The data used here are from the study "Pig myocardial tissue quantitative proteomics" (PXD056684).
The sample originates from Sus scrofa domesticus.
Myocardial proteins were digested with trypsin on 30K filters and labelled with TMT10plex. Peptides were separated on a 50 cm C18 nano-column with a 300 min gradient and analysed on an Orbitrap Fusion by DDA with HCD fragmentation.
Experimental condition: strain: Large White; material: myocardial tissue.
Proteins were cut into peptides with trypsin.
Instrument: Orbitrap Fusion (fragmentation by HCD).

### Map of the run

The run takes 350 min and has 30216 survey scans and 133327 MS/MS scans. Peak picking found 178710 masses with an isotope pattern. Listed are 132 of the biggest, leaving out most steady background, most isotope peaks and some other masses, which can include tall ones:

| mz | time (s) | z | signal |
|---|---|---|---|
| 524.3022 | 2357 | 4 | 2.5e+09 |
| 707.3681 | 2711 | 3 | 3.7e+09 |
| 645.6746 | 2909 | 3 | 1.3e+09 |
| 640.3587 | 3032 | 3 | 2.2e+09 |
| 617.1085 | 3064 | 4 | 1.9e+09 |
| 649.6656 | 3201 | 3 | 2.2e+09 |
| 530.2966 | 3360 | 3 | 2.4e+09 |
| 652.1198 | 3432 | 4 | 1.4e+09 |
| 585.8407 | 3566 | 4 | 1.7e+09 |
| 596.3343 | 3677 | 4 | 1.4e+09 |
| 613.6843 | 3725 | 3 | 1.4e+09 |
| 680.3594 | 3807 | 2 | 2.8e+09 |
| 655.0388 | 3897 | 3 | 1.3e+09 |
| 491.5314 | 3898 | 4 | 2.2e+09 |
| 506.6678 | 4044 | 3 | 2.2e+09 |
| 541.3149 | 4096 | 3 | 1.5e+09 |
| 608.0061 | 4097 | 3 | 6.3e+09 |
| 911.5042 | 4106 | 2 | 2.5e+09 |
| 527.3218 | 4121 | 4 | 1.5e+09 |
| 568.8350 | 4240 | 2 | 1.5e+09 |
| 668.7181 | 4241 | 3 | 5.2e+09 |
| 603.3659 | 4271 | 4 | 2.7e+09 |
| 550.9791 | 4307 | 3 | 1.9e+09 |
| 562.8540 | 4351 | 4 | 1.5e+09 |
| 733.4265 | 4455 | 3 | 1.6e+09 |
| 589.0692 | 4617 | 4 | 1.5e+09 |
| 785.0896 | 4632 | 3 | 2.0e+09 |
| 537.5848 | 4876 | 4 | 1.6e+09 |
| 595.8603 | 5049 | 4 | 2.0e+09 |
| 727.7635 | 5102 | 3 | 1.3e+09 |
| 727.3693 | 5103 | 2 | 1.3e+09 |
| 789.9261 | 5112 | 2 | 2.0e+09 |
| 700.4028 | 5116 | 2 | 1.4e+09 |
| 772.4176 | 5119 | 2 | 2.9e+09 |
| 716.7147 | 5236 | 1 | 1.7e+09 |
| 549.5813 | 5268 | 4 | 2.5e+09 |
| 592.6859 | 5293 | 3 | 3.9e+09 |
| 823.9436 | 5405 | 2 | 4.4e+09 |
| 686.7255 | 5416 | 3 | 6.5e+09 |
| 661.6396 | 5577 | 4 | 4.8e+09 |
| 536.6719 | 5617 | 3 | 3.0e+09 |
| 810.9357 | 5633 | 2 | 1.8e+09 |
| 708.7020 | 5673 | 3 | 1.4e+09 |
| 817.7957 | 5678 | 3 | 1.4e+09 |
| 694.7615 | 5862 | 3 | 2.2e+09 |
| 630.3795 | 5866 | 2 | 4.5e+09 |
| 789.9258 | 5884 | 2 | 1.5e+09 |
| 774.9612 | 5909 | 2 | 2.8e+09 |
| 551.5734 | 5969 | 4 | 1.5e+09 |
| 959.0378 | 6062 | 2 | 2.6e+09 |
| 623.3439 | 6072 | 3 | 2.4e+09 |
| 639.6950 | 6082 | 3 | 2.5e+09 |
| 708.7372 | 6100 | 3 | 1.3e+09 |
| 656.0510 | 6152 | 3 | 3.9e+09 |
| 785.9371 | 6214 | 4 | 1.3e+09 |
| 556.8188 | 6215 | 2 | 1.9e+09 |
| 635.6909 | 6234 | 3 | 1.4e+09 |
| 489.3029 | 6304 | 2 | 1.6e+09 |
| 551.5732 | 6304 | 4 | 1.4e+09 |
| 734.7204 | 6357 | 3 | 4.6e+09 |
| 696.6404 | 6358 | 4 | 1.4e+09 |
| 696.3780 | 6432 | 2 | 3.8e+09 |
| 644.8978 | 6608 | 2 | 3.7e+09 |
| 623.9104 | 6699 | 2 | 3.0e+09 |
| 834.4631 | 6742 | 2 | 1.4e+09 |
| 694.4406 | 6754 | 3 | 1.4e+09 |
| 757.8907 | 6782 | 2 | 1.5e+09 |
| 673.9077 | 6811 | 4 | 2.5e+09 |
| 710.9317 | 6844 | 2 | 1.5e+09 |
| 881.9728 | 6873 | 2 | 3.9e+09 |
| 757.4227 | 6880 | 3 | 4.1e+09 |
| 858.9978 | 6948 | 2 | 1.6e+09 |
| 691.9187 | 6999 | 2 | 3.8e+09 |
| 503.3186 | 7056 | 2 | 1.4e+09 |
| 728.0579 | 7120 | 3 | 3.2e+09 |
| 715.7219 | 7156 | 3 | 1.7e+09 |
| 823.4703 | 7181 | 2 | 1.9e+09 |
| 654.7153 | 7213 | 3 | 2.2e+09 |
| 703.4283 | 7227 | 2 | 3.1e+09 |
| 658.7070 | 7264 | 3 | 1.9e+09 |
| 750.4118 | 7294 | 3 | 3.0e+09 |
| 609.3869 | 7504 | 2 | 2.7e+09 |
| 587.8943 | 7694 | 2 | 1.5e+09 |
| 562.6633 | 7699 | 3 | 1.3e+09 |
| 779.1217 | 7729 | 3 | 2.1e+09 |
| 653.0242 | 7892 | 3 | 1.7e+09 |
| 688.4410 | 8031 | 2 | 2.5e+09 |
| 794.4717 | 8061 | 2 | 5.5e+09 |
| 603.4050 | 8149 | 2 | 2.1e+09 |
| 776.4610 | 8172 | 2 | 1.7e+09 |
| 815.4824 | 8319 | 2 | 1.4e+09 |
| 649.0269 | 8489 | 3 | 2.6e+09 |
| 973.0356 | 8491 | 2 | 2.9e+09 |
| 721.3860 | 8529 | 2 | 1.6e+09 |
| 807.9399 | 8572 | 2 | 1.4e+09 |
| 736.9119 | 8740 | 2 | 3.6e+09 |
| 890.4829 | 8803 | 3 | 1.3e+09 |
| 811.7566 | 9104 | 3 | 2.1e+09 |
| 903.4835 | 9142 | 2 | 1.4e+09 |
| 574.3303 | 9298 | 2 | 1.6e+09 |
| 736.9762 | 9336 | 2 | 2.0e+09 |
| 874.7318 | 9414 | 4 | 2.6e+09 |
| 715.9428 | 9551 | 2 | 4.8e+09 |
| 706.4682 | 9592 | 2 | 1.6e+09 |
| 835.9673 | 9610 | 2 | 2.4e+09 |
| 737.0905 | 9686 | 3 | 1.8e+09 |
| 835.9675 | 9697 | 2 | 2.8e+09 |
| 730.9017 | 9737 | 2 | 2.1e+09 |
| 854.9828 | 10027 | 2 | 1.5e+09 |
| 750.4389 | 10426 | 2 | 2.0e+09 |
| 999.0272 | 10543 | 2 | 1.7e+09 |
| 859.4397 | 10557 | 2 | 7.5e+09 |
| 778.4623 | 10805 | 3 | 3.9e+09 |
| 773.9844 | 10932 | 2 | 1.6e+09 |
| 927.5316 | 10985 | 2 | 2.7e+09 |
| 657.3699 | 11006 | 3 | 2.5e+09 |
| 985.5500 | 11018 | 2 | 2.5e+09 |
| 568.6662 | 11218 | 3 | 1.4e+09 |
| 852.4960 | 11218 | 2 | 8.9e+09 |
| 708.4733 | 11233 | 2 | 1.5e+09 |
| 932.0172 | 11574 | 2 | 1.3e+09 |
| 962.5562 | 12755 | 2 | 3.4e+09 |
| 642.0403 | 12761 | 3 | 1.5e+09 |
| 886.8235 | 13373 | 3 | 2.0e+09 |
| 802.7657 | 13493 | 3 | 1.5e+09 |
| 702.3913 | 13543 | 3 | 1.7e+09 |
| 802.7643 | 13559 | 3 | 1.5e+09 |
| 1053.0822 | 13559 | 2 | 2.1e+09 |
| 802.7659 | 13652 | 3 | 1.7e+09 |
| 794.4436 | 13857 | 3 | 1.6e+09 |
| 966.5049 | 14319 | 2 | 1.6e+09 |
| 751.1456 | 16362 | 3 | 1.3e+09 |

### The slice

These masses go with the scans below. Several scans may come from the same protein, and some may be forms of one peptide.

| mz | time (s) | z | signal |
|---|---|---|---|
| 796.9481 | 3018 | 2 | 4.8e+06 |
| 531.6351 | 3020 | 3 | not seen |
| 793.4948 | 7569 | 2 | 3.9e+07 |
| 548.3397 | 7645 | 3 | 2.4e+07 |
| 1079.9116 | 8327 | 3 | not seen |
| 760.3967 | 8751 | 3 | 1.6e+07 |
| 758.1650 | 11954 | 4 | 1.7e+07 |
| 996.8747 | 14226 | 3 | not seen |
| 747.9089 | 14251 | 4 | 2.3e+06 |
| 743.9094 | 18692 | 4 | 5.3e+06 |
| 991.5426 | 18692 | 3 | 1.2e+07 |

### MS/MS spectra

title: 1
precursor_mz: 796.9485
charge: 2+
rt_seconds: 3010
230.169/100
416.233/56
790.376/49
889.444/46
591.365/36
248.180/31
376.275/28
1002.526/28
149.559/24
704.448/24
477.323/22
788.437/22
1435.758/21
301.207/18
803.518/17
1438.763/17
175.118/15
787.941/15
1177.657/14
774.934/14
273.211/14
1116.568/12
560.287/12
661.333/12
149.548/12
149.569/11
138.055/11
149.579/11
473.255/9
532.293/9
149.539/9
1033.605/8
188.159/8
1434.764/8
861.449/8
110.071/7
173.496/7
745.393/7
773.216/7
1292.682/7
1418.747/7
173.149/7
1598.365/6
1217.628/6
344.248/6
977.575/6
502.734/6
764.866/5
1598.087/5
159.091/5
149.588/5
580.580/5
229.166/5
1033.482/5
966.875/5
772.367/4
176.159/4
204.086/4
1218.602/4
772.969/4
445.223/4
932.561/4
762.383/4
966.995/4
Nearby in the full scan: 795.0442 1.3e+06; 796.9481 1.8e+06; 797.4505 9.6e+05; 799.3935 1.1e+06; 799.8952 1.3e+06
Assigned peaks: [(376.275, "y1+ +K(+229.16)"), (477.323, "y2+ +T"), (591.365, "y3+ +N"), (704.448, "y4+ +I"), (803.518, "y5+ +V"), (932.561, "y6+ +E"), (1033.605, "y7+ +T"), (1177.657, "y9+ +GS"), (1292.682, "y10+ +D"), (301.207, "b1+ +(+229.16)-A"), (416.233, "b2+ +D"), (473.255, "b3+ +G"), (560.287, "b4+ +S"), (661.333, "b5+ +T"), (790.376, "b6+ +E"), (889.444, "b7+ +V"), (1002.526, "b8+ +I"), (1116.568, "b9+ +N"), (1217.628, "b10+ +T"), (772.367, "b6-H2O+"), (273.211, "a1+"), (532.293, "a4+"), (762.383, "a6+"), (861.449, "a7+"), (787.941, "precursor-H2O++"), (788.437, "precursor-NH3++"), (230.169, "cleaved tag")]
Possible sequences: {"(+229.16)-ADGSTEVINTK(+229.16)": "99%"}

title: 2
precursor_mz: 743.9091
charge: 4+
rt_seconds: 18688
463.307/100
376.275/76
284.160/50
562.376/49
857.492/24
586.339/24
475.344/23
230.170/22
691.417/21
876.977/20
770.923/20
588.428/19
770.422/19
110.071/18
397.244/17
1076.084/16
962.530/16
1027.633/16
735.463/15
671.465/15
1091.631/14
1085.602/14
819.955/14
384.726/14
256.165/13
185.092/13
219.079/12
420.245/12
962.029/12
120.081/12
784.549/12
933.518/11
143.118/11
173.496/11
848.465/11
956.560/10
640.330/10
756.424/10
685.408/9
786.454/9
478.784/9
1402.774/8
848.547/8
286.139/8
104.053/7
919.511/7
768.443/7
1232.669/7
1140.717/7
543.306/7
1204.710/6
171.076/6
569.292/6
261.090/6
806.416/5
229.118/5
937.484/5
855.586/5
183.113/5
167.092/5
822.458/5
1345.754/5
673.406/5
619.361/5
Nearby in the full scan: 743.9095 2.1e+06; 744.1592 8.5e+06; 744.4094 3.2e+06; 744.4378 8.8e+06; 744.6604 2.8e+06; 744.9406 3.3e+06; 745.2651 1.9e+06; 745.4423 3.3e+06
Assigned peaks: [(376.275, "y1+ +K(+229.16)"), (463.307, "y2+ +S"), (562.376, "y3+ +V"), (691.417, "y4+ +E"), (822.458, "y5+ +M"), (937.484, "y6+ +D"), (586.339, "b4+"), (685.408, "b5+ +V"), (786.454, "b6+ +T"), (857.492, "b7+ +A"), (956.560, "b8+ +V"), (1085.602, "b9+ +E"), (1232.669, "b10+ +F"), (1345.754, "b11+ +L"), (1402.774, "b12+ +G"), (770.422, "b13++ +H"), (819.955, "b14++ +V"), (848.465, "b15++ +G"), (876.977, "b16++ +G"), (933.518, "b17++ +I"), (962.029, "b18++ +G"), (1076.084, "b20++ +ID"), (673.406, "y4-H2O+"), (768.443, "b6-H2O+"), (229.118, "int. VE"), (261.090, "int. ME"), (286.139, "int. ADV"), (104.053, "immonium M"), (110.071, "immonium H"), (120.081, "immonium F"), (230.170, "cleaved tag"), (770.923, "b13++ isotope"), (962.530, "b18++ isotope")]
Possible sequences: {"(+229.16)-LGADVTAVEFLGHVGGIGIDMEVSK(+229.16)": "99%"}

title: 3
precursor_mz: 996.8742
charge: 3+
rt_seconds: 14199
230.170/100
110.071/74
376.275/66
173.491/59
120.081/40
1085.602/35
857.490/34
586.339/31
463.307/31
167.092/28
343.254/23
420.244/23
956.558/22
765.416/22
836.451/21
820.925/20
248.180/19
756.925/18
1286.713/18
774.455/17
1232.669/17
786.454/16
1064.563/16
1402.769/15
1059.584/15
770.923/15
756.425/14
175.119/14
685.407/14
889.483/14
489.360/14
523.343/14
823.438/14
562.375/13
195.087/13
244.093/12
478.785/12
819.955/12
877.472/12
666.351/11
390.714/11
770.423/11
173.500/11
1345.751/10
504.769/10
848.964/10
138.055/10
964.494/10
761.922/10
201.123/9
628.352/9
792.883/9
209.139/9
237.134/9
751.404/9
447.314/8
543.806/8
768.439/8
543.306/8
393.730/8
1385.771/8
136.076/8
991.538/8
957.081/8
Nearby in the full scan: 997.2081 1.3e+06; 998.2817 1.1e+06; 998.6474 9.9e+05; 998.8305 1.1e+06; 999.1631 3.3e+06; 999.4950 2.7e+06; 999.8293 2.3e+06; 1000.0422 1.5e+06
Against scan 2, the neutral mass is about 15.99 Da heavier. Shared peaks include that scan's b10+, b11+, b12+, b13++, b14++, y1+, y2+ and y3+.
Assigned peaks: [(376.275, "y1+ +K(+229.16)"), (463.307, "y2+ +S"), (562.375, "y3+ +V"), (343.254, "b1+ +(+229.16)-L"), (586.339, "b4+ +GAD"), (685.407, "b5+ +V"), (786.454, "b6+ +T"), (857.490, "b7+ +A"), (956.558, "b8+ +V"), (1085.602, "b9+ +E"), (1232.669, "b10+ +F"), (1345.751, "b11+ +L"), (1402.769, "b12+ +G"), (770.423, "b13++ +H"), (819.955, "b14++ +V"), (774.455, "y5-CH4SO+"), (889.483, "y6-CH4SO+"), (1059.584, "y8-CH4SO+"), (1286.713, "y11-CH4SO+"), (768.439, "b6-H2O+"), (244.093, "int. GAD"), (110.071, "immonium H"), (120.081, "immonium F"), (230.170, "cleaved tag"), (770.923, "b13++ isotope")]
Possible sequences: {"(+229.16)-LGADVTAVEFLGHVGGIGIDM(+15.99)EVSK(+229.16)": "99%"}

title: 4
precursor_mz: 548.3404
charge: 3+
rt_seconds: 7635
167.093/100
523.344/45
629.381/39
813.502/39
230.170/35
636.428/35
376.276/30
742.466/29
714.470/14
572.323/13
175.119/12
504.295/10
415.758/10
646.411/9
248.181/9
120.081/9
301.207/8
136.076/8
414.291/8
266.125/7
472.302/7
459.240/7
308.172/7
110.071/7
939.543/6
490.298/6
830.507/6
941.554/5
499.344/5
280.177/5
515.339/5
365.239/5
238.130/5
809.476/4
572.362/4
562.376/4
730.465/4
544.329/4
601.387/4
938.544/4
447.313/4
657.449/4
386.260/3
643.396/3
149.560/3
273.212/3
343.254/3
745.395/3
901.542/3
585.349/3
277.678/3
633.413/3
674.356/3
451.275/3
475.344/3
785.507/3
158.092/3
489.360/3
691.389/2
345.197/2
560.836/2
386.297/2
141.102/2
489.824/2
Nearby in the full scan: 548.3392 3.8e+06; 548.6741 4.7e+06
Assigned peaks: [(376.276, "y1+ +K(+229.16)"), (523.344, "y2+ +F"), (636.428, "y3+ +L"), (830.507, "y4+ +H(+57.02)"), (415.758, "y4++"), (901.542, "y5+ +A"), (451.275, "y5++"), (301.207, "b1+ +(+229.16)-A"), (414.291, "b2+ +L"), (515.339, "b3+ +T"), (572.362, "b4+ +G"), (629.381, "b5+ +G"), (742.466, "b6+ +I"), (813.502, "b7+ +A"), (504.295, "b8++ +H(+57.02)"), (560.836, "b9++ +L"), (273.212, "a1+"), (386.297, "a2+"), (601.387, "a5+"), (714.470, "a6+"), (785.507, "a7+"), (238.130, "int. AH(+57.02)-CO"), (266.125, "int. AH(+57.02)"), (280.177, "int. H(+57.02)L-CO"), (308.172, "int. H(+57.02)L"), (110.071, "immonium H"), (120.081, "immonium F"), (230.170, "cleaved tag")]
Possible sequences: {"(+229.16)-ALTGGIAH(+57.02)LFK(+229.16)": "90%"}

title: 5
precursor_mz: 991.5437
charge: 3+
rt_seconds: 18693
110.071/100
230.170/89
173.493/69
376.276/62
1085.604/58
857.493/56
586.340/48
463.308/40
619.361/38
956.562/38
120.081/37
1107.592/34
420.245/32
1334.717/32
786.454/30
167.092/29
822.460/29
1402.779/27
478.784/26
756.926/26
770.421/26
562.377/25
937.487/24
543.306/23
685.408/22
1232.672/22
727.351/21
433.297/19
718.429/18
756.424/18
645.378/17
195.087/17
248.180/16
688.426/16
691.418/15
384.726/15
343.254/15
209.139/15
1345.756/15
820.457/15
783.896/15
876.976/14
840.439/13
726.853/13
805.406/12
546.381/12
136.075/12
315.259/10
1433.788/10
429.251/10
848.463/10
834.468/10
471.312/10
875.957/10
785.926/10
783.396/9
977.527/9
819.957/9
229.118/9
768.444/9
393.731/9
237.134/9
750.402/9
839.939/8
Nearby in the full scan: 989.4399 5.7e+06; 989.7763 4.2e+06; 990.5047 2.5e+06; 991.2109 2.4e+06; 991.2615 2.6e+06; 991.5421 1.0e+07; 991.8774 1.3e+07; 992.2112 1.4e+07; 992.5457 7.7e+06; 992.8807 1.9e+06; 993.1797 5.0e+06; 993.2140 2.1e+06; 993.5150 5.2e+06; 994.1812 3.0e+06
The same neutral mass as scan 2, in a different charge state and at about the same time. Recurring here: scan 2's b15++, b16++, y1+, y2+, y3+, y4+, y5+ and y6+.
Assigned peaks: [(376.276, "y1+ +K(+229.16)"), (463.308, "y2+ +S"), (562.377, "y3+ +V"), (691.418, "y4+ +E"), (822.460, "y5+ +M"), (937.487, "y6+ +D"), (1107.592, "y8+ +GI"), (1334.717, "y11+ +GGI"), (1433.788, "y12+ +V"), (785.926, "y13++ +H"), (343.254, "b1+ +(+229.16)-L"), (471.312, "b3+ +GA"), (586.340, "b4+ +D"), (685.408, "b5+ +V"), (786.454, "b6+ +T"), (857.493, "b7+ +A"), (956.562, "b8+ +V"), (1085.604, "b9+ +E"), (1232.672, "b10+ +F"), (1345.756, "b11+ +L"), (1402.779, "b12+ +G"), (770.421, "b13++ +H"), (819.957, "b14++ +V"), (848.463, "b15++ +G"), (876.976, "b16++ +G"), (768.444, "b6-H2O+"), (315.259, "a1+"), (167.092, "int. GH-CO"), (195.087, "int. GH"), (209.139, "int. HV-CO"), (229.118, "int. VE"), (237.134, "int. HV"), (110.071, "immonium H"), (120.081, "immonium F"), (230.170, "cleaved tag"), (820.457, "b14++ isotope")]
Possible sequences: {"(+229.16)-LGADVTAVEFLGHVGGIGIDMEVSK(+229.16)": "99%"}

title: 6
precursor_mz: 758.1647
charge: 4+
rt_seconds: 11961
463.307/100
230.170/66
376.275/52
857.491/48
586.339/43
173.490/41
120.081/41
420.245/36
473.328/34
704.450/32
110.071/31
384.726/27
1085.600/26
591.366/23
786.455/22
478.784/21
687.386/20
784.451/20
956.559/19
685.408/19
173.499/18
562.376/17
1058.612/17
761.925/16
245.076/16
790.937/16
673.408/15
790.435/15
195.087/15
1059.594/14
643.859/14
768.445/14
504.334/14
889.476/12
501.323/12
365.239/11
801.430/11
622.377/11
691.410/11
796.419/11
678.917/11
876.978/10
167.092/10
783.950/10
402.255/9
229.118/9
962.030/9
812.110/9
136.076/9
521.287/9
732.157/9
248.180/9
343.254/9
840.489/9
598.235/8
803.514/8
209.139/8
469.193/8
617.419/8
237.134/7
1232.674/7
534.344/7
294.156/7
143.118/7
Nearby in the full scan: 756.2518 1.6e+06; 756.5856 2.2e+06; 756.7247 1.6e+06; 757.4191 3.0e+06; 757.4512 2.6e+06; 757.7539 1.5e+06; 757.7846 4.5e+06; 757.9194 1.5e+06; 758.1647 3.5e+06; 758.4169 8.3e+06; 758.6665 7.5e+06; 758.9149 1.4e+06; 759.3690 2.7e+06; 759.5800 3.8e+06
Against scan 5, the neutral mass is about 57.02 Da heavier. Shared peaks include scan 5's b6+, b7+, b8+, b9+, b10+, y1+, y2+ and y3+. Shifted by that mass, divided by the ion's charge: scan 5's b15++ to 876.978.
Assigned peaks: [(376.275, "y1+ +K(+229.16)"), (463.307, "y2+ +S"), (562.376, "y3+ +V"), (343.254, "b1+ +(+229.16)-L"), (586.339, "b4+ +GAD"), (685.408, "b5+ +V"), (786.455, "b6+ +T"), (857.491, "b7+ +A"), (956.559, "b8+ +V"), (1085.600, "b9+ +E"), (1232.674, "b10+ +F"), (876.978, "b15++"), (962.030, "b17++ +GI"), (673.408, "y4-H2O+"), (768.445, "b6-H2O+"), (229.118, "int. VE"), (294.156, "int. H(+57.02)V"), (110.071, "immonium H"), (120.081, "immonium F"), (230.170, "cleaved tag")]
Possible sequences: {"(+229.16)-LGADVTAVEFLGH(+57.02)VGGIGIDMEVSK(+229.16)": "60%"}

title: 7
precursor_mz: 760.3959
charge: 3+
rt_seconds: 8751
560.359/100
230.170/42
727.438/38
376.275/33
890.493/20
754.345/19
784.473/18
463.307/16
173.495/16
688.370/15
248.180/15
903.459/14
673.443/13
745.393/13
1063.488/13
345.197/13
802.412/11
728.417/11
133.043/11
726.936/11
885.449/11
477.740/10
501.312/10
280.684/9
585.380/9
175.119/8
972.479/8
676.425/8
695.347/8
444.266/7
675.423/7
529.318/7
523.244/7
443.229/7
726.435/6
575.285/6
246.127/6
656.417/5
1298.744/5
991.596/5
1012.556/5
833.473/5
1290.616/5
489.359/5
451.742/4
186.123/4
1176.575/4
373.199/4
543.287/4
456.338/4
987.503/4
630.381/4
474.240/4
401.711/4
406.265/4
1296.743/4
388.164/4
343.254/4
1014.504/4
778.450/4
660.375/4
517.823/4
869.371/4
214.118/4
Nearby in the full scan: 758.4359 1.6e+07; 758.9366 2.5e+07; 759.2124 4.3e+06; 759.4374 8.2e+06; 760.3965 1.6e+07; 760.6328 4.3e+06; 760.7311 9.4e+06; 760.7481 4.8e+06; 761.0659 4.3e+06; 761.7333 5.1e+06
Assigned peaks: [(376.275, "y1+ +K(+229.16)"), (463.307, "y2+ +S"), (560.359, "y3+ +P"), (280.684, "y3++"), (673.443, "y4+ +I"), (833.473, "y5+ +C(+57.02)"), (890.493, "y6+ +G"), (345.197, "b1+ +(+229.16)-N(+0.98)"), (474.240, "b2+ +E"), (575.285, "b3+ +T"), (688.370, "b4+ +L"), (745.393, "b5+ +G"), (802.412, "b6+ +G"), (903.459, "b7+ +T"), (1063.488, "b8+ +C(+57.02)"), (1176.575, "b9+ +L"), (1290.616, "b10+ +N"), (656.417, "y4-NH3+"), (885.449, "b7-H2O+"), (660.375, "a4+"), (186.123, "int. NV-CO"), (214.118, "int. NV"), (388.164, "int. C(+57.02)LN"), (133.043, "immonium C(cam)"), (230.170, "cleaved tag")]
Possible sequences: {"(+229.16)-N(+0.98)ETLGGTC(+57.02)LNVGC(+57.02)IPSK(+229.16)": "99%"}

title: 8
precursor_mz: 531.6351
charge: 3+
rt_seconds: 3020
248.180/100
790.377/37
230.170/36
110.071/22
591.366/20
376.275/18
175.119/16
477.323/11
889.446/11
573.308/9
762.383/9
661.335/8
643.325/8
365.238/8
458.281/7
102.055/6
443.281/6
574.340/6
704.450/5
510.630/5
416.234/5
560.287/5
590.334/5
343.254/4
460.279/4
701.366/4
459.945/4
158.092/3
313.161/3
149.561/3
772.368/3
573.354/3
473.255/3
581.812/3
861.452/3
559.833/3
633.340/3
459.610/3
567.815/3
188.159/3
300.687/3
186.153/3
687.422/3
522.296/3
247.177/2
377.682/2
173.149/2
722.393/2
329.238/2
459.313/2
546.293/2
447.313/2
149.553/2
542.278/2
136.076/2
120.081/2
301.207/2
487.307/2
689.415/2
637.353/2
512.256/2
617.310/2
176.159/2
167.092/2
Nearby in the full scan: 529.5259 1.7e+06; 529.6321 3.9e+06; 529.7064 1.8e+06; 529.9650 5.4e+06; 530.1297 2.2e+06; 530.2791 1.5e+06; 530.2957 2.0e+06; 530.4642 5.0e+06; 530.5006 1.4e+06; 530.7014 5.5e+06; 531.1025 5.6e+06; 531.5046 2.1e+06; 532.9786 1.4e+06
Same neutral mass as scan 1, at another charge and at about the same time. Shared peaks include scan 1's b4+, b5+, b6+, b7+, y1+, y2+, y3+ and y4+.
Assigned peaks: [(376.275, "y1+ +K(+229.16)"), (477.323, "y2+ +T"), (591.366, "y3+ +N"), (704.450, "y4+ +I"), (301.207, "b1+ +(+229.16)-A"), (416.234, "b2+ +D"), (473.255, "b3+ +G"), (560.287, "b4+ +S"), (661.335, "b5+ +T"), (790.377, "b6+ +E"), (889.446, "b7+ +V"), (459.313, "y2-H2O+"), (573.354, "y3-H2O+"), (574.340, "y3-NH3+"), (687.422, "y4-NH3+"), (542.278, "b4-H2O+"), (643.325, "b5-H2O+"), (772.368, "b6-H2O+"), (633.340, "a5+"), (762.383, "a6+"), (861.452, "a7+"), (102.055, "immonium E"), (230.170, "cleaved tag")]
Possible sequences: {"(+229.16)-ADGSTEVINTK(+229.16)": "99%"}

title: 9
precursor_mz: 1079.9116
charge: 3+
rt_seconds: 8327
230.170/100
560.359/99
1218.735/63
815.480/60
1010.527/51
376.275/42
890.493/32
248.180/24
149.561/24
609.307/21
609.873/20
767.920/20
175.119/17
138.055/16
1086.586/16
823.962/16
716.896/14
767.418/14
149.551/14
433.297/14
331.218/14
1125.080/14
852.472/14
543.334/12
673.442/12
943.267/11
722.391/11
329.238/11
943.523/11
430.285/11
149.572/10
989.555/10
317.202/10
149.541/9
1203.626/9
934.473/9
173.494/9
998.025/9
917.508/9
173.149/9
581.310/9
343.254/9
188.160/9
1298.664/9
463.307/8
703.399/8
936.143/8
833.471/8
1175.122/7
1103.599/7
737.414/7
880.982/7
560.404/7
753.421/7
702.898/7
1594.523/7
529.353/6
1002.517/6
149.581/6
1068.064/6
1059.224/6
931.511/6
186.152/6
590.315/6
Against scan 7, the neutral mass is about 958.55 Da heavier. The peaks in common include scan 7's y1+, y2+, y3+, y4+, y5+ and y6+.
Assigned peaks: [(376.275, "y1+ +K(+229.16)"), (463.307, "y2+ +S"), (560.359, "y3+ +P"), (673.442, "y4+ +I"), (833.471, "y5+ +C(+57.02)"), (890.493, "y6+ +G"), (989.555, "y7+ +V"), (1103.599, "y8+ +N"), (331.218, "b1+ +(+229.16)-T"), (430.285, "b2+ +V"), (590.315, "b3+ +C(+57.02)"), (703.399, "b4+ +I"), (716.896, "b8++"), (767.418, "b9++ +T"), (823.962, "b10++ +L"), (852.472, "b11++ +G"), (880.982, "b12++ +G"), (931.511, "b13++ +T"), (1068.064, "b15++ +C(+57.02)L"), (1125.080, "b16++ +N"), (543.334, "y3-NH3+"), (1086.586, "y8-NH3+"), (1002.517, "b14-H2O++"), (230.170, "cleaved tag"), (767.920, "b9++ isotope")]
Possible sequences: {"(+229.16)-TVC(+57.02)IEK(+229.16)NETLGGTC(+57.02)LNVGC(+57.02)IPSK(+229.16)": "99%"}

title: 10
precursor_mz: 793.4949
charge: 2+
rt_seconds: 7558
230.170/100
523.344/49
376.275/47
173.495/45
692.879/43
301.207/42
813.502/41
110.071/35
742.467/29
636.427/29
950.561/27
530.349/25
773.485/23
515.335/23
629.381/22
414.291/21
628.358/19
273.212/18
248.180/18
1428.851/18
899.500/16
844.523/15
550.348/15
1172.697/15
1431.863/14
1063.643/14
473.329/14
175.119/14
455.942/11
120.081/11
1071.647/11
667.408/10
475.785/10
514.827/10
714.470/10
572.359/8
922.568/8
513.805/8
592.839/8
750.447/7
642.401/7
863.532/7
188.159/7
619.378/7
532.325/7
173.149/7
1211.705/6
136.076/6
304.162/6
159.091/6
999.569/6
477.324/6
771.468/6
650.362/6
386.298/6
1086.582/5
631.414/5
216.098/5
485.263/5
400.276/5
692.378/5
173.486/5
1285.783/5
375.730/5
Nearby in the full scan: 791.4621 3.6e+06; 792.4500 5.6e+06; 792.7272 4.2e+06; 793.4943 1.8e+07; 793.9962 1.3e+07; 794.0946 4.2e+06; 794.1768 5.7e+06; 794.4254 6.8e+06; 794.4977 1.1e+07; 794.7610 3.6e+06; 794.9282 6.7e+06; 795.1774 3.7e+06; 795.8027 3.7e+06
Compared with scan 4, the neutral mass is about 57.02 Da lighter. Shared peaks include scan 4's b3+, b4+, b5+, b6+, b7+, y1+, y2+ and y3+. Moved by the same mass, divided by the ion's charge: scan 4's b8++ to 475.785, b9++ to 532.325, y4+ to 773.485, y5+ to 844.523.
Assigned peaks: [(376.275, "y1+ +K(+229.16)"), (523.344, "y2+ +F"), (636.427, "y3+ +L"), (773.485, "y4+ +H"), (844.523, "y5+ +A"), (1071.647, "y8+ +GGI"), (1172.697, "y9+ +T"), (1285.783, "y10+ +L"), (301.207, "b1+ +(+229.16)-A"), (414.291, "b2+ +L"), (515.335, "b3+ +T"), (572.359, "b4+ +G"), (629.381, "b5+ +G"), (742.467, "b6+ +I"), (813.502, "b7+ +A"), (950.561, "b8+ +H"), (475.785, "b8++"), (1063.643, "b9+ +L"), (532.325, "b9++"), (273.212, "a1+"), (386.298, "a2+"), (714.470, "a6+"), (922.568, "a8+"), (216.098, "int. TGG"), (110.071, "immonium H"), (120.081, "immonium F"), (230.170, "cleaved tag")]
Possible sequences: {"(+229.16)-ALTGGIAHLFK(+229.16)": "99%"}

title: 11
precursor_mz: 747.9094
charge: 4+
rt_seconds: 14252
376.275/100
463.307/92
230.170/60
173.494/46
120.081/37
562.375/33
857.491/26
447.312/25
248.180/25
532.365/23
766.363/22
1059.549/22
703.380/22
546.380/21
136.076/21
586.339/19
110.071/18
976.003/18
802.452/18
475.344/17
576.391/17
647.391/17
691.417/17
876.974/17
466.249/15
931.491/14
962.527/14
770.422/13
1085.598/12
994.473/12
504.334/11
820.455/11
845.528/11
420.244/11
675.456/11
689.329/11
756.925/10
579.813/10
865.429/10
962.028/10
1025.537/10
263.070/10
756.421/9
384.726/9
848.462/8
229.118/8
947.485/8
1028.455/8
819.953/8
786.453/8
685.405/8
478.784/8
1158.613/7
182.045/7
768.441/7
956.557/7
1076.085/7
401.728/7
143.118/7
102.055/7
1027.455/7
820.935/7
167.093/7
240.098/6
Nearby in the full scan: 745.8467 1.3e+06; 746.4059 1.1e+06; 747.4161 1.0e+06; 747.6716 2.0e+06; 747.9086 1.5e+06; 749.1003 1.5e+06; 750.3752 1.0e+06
Same neutral mass as scan 3, at another charge. Recurring here: that scan's b7+, b8+, b9+, b13++, b14++, y1+, y2+ and y3+.
Assigned peaks: [(376.275, "y1+ +K(+229.16)"), (463.307, "y2+ +S"), (562.375, "y3+ +V"), (691.417, "y4+ +E"), (586.339, "b4+"), (685.405, "b5+ +V"), (786.453, "b6+ +T"), (857.491, "b7+ +A"), (956.557, "b8+ +V"), (1085.598, "b9+ +E"), (770.422, "b13++"), (819.953, "b14++ +V"), (848.462, "b15++ +G"), (876.974, "b16++ +G"), (962.028, "b18++ +IG"), (1076.085, "b20++ +ID"), (768.441, "b6-H2O+"), (229.118, "int. VE"), (263.070, "int. DM(+15.99)"), (102.055, "immonium E"), (110.071, "immonium H"), (120.081, "immonium F"), (230.170, "cleaved tag"), (820.455, "b14++ isotope"), (962.527, "b18++ isotope")]
Possible sequences: {"(+229.16)-LGADVTAVEFLGHVGGIGIDM(+15.99)EVSK(+229.16)": "99%"}

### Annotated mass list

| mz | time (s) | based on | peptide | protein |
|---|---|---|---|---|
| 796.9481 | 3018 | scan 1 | (+229.16)-ADGSTEVINTK(+229.16) | DLD |
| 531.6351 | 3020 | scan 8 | (+229.16)-ADGSTEVINTK(+229.16) | DLD |
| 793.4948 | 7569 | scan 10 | (+229.16)-ALTGGIAHLFK(+229.16) | DLD |
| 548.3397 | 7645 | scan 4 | (+229.16)-ALTGGIAH(+57.02)LFK(+229.16) | DLD |
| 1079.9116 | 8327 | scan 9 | (+229.16)-TVC(+57.02)IEK(+229.16)NETLGGTC(+57.02)LNVGC(+57.02)IPSK(+229.16) | DLD |
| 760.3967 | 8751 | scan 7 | (+229.16)-N(+0.98)ETLGGTC(+57.02)LNVGC(+57.02)IPSK(+229.16) | DLD |
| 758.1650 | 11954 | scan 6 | (+229.16)-LGADVTAVEFLGH(+57.02)VGGIGIDMEVSK(+229.16) (uncertain) | a variant or close relative of DLD, if the peptide is right |
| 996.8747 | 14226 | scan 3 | (+229.16)-LGADVTAVEFLGHVGGIGIDM(+15.99)EVSK(+229.16) | a variant or close relative of DLD |
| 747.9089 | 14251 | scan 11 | (+229.16)-LGADVTAVEFLGHVGGIGIDM(+15.99)EVSK(+229.16) | a variant or close relative of DLD |
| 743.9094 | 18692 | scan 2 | (+229.16)-LGADVTAVEFLGHVGGIGIDMEVSK(+229.16) | a variant or close relative of DLD |
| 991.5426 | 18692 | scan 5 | (+229.16)-LGADVTAVEFLGHVGGIGIDMEVSK(+229.16) | a variant or close relative of DLD |

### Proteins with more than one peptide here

- Scans 1, 2, 3, 4, 5, 7, 8, 9, 10 and 11: 5 peptides of Dihydrolipoyl dehydrogenase, mitochondrial (DLD, P09623) or of its close relatives. Scan 6 may belong here too.